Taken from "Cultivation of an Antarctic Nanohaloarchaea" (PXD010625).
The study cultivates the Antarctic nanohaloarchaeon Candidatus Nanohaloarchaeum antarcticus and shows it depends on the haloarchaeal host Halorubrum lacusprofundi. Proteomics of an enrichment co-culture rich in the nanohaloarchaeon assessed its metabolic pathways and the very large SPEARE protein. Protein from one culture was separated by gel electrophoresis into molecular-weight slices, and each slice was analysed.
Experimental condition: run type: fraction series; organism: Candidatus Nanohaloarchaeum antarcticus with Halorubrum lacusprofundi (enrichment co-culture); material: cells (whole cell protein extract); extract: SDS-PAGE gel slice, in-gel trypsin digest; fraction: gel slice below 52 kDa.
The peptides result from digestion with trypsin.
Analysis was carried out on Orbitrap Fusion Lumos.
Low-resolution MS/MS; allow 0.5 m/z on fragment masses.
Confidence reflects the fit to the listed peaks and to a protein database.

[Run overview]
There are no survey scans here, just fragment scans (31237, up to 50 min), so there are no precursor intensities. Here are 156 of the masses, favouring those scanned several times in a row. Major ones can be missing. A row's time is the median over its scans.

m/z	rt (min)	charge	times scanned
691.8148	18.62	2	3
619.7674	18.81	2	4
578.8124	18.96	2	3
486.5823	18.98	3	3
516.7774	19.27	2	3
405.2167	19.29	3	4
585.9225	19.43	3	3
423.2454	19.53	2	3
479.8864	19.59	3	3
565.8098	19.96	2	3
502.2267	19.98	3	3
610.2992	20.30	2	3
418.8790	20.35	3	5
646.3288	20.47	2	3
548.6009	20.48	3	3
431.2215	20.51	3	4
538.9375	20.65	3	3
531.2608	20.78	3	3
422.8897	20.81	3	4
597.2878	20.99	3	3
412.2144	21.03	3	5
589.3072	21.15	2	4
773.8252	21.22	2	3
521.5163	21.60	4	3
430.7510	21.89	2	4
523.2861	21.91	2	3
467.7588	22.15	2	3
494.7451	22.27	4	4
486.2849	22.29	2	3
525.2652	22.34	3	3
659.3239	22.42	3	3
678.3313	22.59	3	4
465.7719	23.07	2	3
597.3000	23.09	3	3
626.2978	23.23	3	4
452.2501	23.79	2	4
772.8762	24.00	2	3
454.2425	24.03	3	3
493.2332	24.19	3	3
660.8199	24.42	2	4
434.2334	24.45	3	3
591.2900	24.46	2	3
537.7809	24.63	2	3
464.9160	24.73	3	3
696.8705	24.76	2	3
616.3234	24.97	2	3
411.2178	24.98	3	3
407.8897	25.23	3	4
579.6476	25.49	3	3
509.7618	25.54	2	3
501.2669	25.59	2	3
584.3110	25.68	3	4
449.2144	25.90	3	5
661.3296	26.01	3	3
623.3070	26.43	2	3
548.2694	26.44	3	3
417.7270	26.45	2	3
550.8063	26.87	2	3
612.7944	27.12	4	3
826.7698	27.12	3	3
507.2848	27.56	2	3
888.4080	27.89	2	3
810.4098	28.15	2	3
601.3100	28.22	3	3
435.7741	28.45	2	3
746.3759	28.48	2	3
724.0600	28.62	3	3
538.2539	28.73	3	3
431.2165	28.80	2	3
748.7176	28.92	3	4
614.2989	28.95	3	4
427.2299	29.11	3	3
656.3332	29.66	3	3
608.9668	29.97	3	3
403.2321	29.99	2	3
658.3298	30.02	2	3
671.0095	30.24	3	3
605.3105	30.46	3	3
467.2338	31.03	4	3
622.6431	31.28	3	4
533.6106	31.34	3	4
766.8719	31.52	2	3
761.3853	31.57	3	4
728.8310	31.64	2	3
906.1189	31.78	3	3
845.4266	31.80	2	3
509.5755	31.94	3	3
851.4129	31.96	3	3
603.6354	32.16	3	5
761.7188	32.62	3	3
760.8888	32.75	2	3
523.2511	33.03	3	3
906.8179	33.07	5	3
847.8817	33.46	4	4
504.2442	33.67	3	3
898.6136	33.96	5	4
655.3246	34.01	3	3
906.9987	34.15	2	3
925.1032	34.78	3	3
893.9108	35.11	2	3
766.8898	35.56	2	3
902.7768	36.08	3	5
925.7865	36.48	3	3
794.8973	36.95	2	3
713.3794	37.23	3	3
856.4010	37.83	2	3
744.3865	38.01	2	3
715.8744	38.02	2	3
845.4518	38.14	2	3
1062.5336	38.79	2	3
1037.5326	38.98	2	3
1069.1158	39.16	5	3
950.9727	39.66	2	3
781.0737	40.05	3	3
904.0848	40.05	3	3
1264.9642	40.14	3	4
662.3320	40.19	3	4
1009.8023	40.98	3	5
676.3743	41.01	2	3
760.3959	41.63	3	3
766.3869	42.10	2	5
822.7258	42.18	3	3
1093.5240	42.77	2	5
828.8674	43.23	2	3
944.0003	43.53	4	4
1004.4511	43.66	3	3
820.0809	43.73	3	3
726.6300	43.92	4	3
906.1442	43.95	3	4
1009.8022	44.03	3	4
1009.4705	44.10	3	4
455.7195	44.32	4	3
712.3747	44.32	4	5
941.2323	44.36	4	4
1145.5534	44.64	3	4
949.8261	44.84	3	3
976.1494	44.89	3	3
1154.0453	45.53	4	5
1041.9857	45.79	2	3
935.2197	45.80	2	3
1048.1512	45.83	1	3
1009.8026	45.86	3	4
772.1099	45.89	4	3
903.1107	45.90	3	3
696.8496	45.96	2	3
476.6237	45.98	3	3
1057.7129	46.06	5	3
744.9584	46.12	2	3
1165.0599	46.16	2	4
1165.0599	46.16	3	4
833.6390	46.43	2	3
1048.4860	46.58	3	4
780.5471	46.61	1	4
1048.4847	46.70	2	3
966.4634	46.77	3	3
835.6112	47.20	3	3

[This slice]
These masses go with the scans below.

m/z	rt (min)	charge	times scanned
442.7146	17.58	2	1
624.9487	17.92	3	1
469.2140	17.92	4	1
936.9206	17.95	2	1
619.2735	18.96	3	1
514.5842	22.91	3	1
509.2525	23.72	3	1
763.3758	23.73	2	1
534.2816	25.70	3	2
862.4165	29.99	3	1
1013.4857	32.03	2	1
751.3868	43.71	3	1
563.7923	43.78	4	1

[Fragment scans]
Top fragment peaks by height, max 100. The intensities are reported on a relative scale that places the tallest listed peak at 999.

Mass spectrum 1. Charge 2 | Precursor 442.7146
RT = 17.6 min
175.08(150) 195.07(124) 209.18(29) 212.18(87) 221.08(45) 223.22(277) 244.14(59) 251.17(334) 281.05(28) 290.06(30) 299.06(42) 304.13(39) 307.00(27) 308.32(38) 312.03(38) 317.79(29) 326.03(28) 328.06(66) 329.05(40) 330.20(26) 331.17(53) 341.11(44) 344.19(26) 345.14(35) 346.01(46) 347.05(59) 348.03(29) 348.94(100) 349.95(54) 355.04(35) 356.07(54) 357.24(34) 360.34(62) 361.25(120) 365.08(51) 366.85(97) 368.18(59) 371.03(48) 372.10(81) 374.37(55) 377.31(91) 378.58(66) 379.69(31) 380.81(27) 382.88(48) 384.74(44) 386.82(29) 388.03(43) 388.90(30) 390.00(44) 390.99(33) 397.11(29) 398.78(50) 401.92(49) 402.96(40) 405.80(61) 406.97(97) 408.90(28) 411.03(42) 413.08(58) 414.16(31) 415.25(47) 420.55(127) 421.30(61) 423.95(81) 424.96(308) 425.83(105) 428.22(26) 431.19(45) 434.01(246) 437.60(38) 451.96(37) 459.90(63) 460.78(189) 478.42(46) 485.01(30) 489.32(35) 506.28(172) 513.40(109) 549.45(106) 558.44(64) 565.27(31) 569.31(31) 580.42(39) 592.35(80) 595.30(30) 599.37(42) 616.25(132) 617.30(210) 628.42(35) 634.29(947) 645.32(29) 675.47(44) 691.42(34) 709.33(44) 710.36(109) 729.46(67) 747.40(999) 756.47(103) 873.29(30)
Assigned peaks: y1 +R = 175.08 | y2 +D = 290.06 | y6 = 634.29 | b2 +LH = 251.17 | b6 = 595.30 | b7 +D = 710.36 | y6-H2O = 616.25 | y6-NH3 = 617.30 | y7-H2O++ = 377.31 | a2 = 223.22 | parent-H2O++ = 434.01
Ranking:
* LHAESGDR (55%)

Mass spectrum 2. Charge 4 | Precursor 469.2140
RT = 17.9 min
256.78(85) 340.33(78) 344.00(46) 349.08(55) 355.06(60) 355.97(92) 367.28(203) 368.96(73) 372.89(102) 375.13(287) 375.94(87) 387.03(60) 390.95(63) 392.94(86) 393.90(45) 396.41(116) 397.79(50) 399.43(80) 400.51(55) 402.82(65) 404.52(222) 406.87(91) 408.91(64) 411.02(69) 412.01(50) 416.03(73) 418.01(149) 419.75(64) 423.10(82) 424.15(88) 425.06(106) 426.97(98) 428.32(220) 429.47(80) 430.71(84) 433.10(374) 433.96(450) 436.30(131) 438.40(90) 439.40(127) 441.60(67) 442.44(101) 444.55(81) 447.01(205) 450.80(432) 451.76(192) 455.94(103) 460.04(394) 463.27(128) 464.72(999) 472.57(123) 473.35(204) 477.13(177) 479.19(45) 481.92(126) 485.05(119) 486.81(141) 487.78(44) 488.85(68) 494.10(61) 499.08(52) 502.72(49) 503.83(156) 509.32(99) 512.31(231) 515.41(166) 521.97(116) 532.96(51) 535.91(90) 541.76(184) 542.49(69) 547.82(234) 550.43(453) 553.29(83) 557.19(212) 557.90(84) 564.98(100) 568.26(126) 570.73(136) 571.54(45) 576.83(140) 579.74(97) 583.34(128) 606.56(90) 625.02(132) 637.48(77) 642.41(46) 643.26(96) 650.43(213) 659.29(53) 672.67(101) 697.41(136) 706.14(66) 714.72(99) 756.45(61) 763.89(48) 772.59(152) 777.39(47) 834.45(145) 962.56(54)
Assigned peaks: y3 +AER = 375.13 | y4 +H = 512.31 | y5 +A = 583.34 | y6 +N = 697.41 | y7 +H = 834.45 | y8 +Q = 962.56 | y8++ = 481.92 | y9++ +H = 550.43 | y11++ +SI = 650.43 | y11+++ = 433.96 | y13++ +DE = 772.59 | b5-NH3 = 557.19 | b6-H2O = 643.26 | b7-H2O = 756.45 | parent-H2O++++ = 464.72 | y3 M+1 = 375.94
Ranking:
* QSNDESIHQHNAHAER with an M+1 precursor (99%)

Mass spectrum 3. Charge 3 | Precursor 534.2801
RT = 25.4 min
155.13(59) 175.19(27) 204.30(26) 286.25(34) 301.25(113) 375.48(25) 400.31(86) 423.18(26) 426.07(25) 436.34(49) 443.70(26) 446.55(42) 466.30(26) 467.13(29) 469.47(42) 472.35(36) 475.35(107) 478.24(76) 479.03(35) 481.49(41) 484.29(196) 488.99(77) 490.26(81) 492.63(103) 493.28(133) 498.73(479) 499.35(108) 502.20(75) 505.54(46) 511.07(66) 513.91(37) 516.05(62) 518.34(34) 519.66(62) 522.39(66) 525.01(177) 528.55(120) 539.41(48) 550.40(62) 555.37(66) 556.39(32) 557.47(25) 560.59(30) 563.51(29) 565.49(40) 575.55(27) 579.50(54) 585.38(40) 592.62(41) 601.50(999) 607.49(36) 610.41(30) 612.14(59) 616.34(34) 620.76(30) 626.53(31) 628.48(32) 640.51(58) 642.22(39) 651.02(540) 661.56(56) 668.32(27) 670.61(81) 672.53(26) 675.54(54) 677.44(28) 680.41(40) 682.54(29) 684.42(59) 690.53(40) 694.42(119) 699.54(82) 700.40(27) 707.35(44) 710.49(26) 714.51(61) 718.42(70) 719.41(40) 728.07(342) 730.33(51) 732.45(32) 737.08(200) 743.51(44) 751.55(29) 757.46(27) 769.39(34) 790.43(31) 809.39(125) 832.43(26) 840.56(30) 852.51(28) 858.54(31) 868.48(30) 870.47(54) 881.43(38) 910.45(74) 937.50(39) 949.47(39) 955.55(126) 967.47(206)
Assigned peaks: y2 +GK = 204.30 | y3 +P = 301.25 | y4 +V = 400.31 | b4 = 502.20 | b6 +LD = 730.33 | b10++ = 601.50 | b11++ +V = 651.02 | b12++ +P = 699.54 | b13++ +G = 728.07 | b4-H2O = 484.29 | parent-H2O+++ = 528.55
Ranking:
* TREDLDRLSDVPGK (95%)

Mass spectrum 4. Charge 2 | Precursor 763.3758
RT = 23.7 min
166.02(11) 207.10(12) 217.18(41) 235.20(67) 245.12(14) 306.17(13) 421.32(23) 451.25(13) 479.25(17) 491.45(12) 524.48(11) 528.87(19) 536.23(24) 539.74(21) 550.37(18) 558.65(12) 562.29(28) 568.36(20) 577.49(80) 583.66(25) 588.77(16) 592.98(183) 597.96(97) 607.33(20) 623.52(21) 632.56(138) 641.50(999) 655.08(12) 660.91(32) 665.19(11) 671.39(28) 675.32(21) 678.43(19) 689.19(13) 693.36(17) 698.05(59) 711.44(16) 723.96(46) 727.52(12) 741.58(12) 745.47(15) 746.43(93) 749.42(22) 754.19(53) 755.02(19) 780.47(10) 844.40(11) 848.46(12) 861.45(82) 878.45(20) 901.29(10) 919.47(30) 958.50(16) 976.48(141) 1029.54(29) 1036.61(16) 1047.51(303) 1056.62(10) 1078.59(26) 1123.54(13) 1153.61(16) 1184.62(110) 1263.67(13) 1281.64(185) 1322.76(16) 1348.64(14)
Assigned peaks: y5 = 562.29 | y6 +I = 675.32 | y7 +A = 746.43 | y8 +D = 861.45 | y9 +D = 976.48 | y10 +A = 1047.51 | y11 +H = 1184.62 | y11++ = 592.98 | y12 +P = 1281.64 | y12++ = 641.50 | y13++ +L = 698.05 | y10-H2O = 1029.54 | y12-H2O++ = 632.56 | a2 = 217.18
Ranking:
* MLPHADDAISRDGK (99%)

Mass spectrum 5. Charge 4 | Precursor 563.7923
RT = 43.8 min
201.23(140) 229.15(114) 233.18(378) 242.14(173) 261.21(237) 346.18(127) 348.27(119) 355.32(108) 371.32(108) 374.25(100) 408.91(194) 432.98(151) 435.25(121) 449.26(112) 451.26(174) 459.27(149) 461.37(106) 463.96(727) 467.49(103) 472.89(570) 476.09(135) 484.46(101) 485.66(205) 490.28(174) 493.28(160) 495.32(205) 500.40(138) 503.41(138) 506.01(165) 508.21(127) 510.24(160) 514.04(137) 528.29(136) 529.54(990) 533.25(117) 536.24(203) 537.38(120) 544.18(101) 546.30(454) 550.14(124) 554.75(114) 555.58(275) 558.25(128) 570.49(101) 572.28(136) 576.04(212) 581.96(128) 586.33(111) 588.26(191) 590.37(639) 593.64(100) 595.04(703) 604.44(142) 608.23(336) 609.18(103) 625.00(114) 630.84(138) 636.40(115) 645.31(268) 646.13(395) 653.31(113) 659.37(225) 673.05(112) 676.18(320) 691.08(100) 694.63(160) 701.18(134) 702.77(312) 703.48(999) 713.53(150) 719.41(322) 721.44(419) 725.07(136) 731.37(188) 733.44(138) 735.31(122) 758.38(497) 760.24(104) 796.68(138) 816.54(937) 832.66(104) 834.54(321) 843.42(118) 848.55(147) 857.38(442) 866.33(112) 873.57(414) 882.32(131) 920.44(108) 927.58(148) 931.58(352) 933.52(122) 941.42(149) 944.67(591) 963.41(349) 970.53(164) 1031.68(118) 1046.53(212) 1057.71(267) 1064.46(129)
Assigned peaks: y4 = 503.41 | y5 +S = 590.37 | y6 +L = 703.48 | y7 +L = 816.54 | y8 +Q = 944.67 | y8++ = 472.89 | y9 +I = 1057.71 | y9++ = 529.54 | y10++ +M = 595.04 | b2 +FL = 261.21 | b3 +L = 374.25 | b8 = 963.41 | b9 +T = 1064.46 | y8-NH3 = 927.58 | a2 = 233.18 | y12++ or y18+++ = 702.77
Ranking:
* FLLDDDEDTMIQLLSSLKR (99%)

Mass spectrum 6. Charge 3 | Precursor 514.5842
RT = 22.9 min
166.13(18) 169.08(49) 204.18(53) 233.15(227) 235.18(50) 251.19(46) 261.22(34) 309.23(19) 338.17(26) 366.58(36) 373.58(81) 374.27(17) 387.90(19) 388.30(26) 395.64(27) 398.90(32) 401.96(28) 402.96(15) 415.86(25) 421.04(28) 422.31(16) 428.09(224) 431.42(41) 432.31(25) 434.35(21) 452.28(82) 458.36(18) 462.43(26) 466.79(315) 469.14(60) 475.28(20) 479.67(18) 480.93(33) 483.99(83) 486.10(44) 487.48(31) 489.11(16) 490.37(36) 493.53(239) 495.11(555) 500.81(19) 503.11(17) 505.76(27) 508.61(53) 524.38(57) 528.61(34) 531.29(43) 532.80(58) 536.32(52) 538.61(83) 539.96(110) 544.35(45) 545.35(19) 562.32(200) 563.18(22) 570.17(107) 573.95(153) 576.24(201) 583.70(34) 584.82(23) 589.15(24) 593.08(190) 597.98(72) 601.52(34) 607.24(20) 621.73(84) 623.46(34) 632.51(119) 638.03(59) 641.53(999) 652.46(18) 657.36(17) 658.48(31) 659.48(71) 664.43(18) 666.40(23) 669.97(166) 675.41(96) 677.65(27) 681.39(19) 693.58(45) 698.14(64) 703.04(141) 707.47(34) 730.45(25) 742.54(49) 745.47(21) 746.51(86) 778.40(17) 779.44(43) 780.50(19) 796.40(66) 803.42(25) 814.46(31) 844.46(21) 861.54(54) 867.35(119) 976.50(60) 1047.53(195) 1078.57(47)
Against scan 4, the neutral mass is about 15.99 Da heavier. Shared peaks include that scan's y5, y6, y7, y8, y9, y10, y11++ and y12++.
Assigned peaks: y2 +GK = 204.18 | y5 +SRD = 562.32 | y6 +I = 675.41 | y7 +A = 746.51 | y7++ = 373.58 | y8 +D = 861.54 | y8++ = 431.42 | y9 +D = 976.50 | y10 +A = 1047.53 | y10++ = 524.38 | y11++ +H = 593.08 | y12++ +P = 641.53 | y12+++ = 428.09 | b2 +M[Oxidation]L = 261.22 | b4 +PH = 495.11 | b7 +ADD = 796.40 | b8 +A = 867.35 | b8++ = 434.35 | b12++ = 669.97 | y5-H2O = 544.35 | y12-H2O++ = 632.51 | a2 = 233.15 | y5-H2O M+1 = 545.35 | y5 M+1 = 563.18
Ranking:
* M[Oxidation]LPHADDAISRDGK (99%)

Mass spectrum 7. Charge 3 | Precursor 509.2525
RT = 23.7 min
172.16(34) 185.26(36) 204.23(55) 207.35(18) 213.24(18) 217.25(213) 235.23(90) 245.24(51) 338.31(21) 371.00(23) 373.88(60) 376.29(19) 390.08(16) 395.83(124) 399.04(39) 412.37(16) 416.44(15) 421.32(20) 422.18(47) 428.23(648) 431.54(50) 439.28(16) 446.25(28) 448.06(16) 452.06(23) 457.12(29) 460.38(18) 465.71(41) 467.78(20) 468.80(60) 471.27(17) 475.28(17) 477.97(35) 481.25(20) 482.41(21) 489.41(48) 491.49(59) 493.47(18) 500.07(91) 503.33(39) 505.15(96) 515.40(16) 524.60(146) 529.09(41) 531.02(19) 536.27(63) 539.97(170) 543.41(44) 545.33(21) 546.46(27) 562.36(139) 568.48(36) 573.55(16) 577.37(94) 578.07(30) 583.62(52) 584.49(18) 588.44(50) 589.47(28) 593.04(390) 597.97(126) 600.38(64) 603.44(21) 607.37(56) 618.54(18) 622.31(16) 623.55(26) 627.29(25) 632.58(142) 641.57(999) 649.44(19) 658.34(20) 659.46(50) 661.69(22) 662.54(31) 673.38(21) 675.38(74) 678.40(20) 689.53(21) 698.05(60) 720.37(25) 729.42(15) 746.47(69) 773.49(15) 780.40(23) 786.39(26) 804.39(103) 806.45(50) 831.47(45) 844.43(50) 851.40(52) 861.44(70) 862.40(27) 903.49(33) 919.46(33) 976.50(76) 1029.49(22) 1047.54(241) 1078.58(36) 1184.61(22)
Same neutral mass as scan 4, in a different charge state and at about the same time. The peaks in common include that scan's y7, y8, y9, y10, y11, y11++, y12++ and y13++.
Assigned peaks: y2 +GK = 204.23 | y5 +SRD = 562.36 | y6 +I = 675.38 | y7 +A = 746.47 | y7++ = 373.88 | y8 +D = 861.44 | y9 +D = 976.50 | y10 +A = 1047.54 | y10++ = 524.60 | y11 +H = 1184.61 | y11++ = 593.04 | y11+++ = 395.83 | y12++ +P = 641.57 | y12+++ = 428.23 | y13++ +L = 698.05 | b2 +ML = 245.24 | b7 = 780.40 | b8 +A = 851.40 | y5-NH3 = 545.33 | y6-NH3 = 658.34 | y12-H2O++ = 632.58 | a2 = 217.25 | y8 M+1 = 862.40
Ranking:
* MLPHADDAISRDGK (99%)

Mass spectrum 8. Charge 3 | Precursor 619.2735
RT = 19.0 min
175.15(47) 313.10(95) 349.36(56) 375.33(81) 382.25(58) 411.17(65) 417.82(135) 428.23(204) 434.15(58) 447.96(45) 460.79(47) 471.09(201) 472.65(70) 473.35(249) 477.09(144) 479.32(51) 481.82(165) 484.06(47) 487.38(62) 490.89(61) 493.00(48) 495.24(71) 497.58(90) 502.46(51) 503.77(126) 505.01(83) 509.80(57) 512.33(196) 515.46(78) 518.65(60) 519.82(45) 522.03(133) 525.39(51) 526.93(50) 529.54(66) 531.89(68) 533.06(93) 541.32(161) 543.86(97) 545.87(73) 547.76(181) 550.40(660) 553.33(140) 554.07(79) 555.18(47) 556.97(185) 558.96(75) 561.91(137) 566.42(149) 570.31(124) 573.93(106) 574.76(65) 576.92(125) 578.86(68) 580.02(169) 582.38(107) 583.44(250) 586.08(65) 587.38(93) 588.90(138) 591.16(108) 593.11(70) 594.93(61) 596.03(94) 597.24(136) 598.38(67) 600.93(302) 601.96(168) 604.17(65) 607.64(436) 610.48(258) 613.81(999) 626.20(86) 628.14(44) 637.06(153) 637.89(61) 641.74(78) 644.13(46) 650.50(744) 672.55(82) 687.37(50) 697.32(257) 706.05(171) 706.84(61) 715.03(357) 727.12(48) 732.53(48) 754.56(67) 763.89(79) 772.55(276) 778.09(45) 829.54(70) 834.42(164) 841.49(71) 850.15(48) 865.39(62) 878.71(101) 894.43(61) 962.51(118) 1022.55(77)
Assigned peaks: y1 +R = 175.15 | y3 +AE = 375.33 | y4 +H = 512.33 | y5 +A = 583.44 | y6 +N = 697.32 | y7 +H = 834.42 | y7++ = 417.82 | y8 +Q = 962.51 | y8++ = 481.82 | y9++ +H = 550.40 | y11++ +SI = 650.50 | y12++ +E = 715.03 | y12+++ = 477.09 | y13++ +D = 772.55 | y14++ +N = 829.54 | b3 +[Gln->pyro-Glu]-QSN = 313.10 | b4 +D = 428.23 | b6 +ES = 644.13 | b8 +IH = 894.43 | b9 +Q = 1022.55 | b15++ = 841.49 | b4-NH3 = 411.17 | b6-H2O = 626.20
Ranking:
* [Gln->pyro-Glu]-QSNDESIHQHNAHAER (99%)

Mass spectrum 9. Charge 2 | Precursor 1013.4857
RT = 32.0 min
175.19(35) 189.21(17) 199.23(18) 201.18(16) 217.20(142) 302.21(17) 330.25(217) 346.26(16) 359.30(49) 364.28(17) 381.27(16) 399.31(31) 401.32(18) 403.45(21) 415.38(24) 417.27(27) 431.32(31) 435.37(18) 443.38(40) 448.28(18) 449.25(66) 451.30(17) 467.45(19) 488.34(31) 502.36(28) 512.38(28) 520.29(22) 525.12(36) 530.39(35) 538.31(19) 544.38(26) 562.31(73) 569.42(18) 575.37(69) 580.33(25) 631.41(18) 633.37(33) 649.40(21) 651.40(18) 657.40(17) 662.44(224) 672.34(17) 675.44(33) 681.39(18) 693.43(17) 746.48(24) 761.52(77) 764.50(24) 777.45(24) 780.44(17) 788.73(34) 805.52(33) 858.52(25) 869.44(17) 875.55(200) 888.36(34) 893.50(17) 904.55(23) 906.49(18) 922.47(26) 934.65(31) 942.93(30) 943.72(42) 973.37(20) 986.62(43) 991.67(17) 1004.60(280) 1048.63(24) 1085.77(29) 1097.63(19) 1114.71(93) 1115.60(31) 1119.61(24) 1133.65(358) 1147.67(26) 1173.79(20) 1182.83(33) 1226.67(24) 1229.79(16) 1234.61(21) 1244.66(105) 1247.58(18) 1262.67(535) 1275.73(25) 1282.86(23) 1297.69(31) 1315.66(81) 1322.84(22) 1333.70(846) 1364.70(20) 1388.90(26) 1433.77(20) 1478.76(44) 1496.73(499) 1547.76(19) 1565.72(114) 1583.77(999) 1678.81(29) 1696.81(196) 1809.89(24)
Assigned peaks: none made
Ranking: unidentified

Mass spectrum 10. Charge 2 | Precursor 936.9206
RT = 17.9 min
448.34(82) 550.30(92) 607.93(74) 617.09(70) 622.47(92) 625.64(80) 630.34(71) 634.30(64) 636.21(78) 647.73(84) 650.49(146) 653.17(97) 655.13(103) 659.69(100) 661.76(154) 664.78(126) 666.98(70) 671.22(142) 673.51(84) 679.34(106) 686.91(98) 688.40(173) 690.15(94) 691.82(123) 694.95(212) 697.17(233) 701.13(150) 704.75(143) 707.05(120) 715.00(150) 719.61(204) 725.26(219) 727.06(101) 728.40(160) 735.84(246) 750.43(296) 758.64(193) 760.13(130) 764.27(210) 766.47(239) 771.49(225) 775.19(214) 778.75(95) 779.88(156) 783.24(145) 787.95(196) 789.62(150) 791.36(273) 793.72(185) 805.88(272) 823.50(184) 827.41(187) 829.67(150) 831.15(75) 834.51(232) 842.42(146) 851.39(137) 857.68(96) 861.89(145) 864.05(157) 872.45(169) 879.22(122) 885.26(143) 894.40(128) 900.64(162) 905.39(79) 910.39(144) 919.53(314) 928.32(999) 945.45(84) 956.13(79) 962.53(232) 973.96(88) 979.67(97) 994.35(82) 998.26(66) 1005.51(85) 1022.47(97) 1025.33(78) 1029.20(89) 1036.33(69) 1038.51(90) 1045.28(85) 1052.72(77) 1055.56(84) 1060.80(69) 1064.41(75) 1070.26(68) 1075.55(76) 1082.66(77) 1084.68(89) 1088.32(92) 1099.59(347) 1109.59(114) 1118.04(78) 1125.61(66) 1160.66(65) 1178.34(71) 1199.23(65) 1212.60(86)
Assigned peaks: y7 = 834.51 | y8 +Q = 962.53 | y9 +H = 1099.59 | y10 +I = 1212.60 | y9-NH3 = 1082.66 | b8-NH3 = 894.40 | b9-NH3 = 1022.47 | parent-H2O++ = 928.32
Ranking:
* QSNDESIHQHNAHAER (99%)

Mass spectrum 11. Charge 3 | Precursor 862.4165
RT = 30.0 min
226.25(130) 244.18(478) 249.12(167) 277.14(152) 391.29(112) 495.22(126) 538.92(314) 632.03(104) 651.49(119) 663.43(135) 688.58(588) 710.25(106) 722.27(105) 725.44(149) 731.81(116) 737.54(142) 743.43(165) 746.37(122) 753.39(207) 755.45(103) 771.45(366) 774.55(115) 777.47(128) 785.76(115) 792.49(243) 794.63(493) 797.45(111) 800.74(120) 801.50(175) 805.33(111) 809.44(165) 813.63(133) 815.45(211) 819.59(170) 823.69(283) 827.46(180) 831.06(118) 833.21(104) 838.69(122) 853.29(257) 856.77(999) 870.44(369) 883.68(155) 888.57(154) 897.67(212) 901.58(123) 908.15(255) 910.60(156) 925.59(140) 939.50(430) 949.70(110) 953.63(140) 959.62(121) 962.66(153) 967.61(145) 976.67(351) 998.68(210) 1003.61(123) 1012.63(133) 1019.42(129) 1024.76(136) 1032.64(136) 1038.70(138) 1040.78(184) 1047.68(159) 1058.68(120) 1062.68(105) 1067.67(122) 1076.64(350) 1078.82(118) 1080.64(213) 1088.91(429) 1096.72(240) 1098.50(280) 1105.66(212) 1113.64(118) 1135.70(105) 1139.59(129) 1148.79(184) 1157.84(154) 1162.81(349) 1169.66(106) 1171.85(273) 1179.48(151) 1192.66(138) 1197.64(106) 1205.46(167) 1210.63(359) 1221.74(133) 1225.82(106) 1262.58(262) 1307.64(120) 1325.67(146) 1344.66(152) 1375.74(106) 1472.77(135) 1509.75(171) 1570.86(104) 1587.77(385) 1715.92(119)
Assigned peaks: y2 +PK = 244.18 | y3 +F = 391.29 | y8 = 953.63 | y10 +DH = 1205.46 | y11 +G = 1262.58 | y11++ = 632.03 | y12 +I = 1375.74 | y12++ = 688.58 | y14 +PD = 1587.77 | y14++ = 794.63 | y15 +K = 1715.92 | y16++ +V = 908.15 | y17++ +H = 976.67 | y19++ +EE = 1105.66 | b2 +EF = 277.14 | b6 = 771.45 | b7 +V = 870.44 | b10 +KPD = 1210.63 | b18++ = 1047.68 | b19++ +T = 1098.50 | b20++ +F = 1171.85 | b6-H2O = 753.39 | b18-H2O++ = 1038.70 | b20-H2O++ = 1162.81 | a2 = 249.12 | parent-H2O+++ = 856.77
Ranking:
* EFVEEHVKPDIGDHFE[Carbamidomethyl]AGTFPK (40%)
* EFVEEHVKPDIGDH[Carbamidomethyl]FEAGTFPK (20%)
* EFVEEHVKPDIGD[Carbamidomethyl]HFEAGTFPK (10%)

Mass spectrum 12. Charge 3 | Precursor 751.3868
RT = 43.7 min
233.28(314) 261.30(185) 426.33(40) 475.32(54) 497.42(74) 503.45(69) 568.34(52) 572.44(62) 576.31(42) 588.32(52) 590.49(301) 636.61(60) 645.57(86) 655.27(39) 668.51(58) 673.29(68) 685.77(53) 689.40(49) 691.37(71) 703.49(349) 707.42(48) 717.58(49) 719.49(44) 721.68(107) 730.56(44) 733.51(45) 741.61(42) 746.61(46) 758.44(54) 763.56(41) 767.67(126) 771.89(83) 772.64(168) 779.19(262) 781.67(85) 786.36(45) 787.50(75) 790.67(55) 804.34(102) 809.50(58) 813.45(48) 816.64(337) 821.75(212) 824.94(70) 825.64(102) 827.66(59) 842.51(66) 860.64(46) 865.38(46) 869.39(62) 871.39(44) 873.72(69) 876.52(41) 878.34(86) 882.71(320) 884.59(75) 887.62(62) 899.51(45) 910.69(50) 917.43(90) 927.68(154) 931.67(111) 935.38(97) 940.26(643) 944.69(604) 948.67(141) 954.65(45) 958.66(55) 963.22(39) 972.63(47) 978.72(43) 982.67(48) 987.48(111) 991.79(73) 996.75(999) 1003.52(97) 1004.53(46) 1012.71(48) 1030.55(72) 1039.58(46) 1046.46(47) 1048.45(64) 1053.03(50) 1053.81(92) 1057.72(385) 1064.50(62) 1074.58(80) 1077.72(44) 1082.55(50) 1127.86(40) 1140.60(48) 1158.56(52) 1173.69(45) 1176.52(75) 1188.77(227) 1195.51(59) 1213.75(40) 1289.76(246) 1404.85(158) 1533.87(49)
Same neutral mass as scan 5, at another charge and at about the same time. Recurring here: scan 5's b2, b9, y4, y5, y6, y7, y8 and y9.
Assigned peaks: y4 = 503.45 | y5 +S = 590.49 | y6 +L = 703.49 | y7 +L = 816.64 | y8 +Q = 944.69 | y9 +I = 1057.72 | y10 +M = 1188.77 | y11 +T = 1289.76 | y11++ = 645.57 | y12 +D = 1404.85 | y13 +E = 1533.87 | y13++ = 767.67 | y14++ +D = 824.94 | y15++ +D = 882.71 | y16++ +D = 940.26 | y17++ +L = 996.75 | b2 +FL = 261.30 | b9 = 1064.50 | b10 +M = 1195.51 | b18++ = 1039.58 | y5-H2O = 572.44 | y8-NH3 = 927.68 | y17-H2O++ = 987.48 | b9-H2O = 1046.46 | a2 = 233.28 | a8 = 935.38
Ranking:
* FLLDDDEDTMIQLLSSLKR (99%)

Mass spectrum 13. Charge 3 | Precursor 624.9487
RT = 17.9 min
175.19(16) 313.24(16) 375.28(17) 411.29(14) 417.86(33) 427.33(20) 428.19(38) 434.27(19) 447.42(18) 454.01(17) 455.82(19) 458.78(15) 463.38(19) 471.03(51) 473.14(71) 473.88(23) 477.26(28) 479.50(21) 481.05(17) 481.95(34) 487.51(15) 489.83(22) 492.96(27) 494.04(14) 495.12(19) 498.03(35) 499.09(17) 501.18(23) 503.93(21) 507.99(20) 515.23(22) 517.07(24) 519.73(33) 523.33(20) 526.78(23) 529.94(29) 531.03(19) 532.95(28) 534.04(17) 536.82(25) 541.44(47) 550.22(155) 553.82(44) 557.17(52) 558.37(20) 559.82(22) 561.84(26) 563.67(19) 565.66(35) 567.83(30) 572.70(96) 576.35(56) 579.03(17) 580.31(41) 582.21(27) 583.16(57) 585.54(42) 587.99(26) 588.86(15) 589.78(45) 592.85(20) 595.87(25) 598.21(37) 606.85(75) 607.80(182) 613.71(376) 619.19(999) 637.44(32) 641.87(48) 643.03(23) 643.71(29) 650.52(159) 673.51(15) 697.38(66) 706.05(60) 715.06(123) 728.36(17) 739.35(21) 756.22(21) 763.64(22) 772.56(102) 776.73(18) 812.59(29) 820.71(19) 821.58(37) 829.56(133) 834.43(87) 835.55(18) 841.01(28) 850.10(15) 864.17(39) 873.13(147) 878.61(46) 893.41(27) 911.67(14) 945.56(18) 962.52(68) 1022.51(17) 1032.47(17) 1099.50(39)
Same neutral mass as scan 10, at another charge and at about the same time. Recurring here: that scan's y7, y8 and y9.
Assigned peaks: y6 = 697.38 | y7 +H = 834.43 | y8 +Q = 962.52 | y8++ = 481.95 | y9 +H = 1099.50 | y9++ = 550.22 | y10++ +I = 606.85 | y11++ +S = 650.52 | y12++ +E = 715.06 | y13++ +D = 772.56 | y14++ +N = 829.56 | y15++ +S = 873.13 | b5-NH3 = 557.17 | parent-H2O+++ = 619.19 | b5-NH3 M+1 = 558.37 | y7 M+1 = 835.55
Ranking:
* QSNDESIHQHNAHAER (99%)

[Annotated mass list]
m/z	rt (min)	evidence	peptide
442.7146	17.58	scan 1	LHAESGDR (uncertain)
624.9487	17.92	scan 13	QSNDESIHQHNAHAER
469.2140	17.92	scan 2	QSNDESIHQHNAHAER with an M+1 precursor
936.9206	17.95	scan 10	QSNDESIHQHNAHAER
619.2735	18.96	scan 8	[Gln->pyro-Glu]-QSNDESIHQHNAHAER
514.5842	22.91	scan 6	M[Oxidation]LPHADDAISRDGK
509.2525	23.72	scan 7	MLPHADDAISRDGK
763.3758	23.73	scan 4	MLPHADDAISRDGK
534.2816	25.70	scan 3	TREDLDRLSDVPGK
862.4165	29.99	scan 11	EFVEEHVKPDIGDHFE[Carbamidomethyl]AGTFPK (only a guess)
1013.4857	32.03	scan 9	unlabelled
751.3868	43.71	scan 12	FLLDDDEDTMIQLLSSLKR
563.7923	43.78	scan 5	FLLDDDEDTMIQLLSSLKR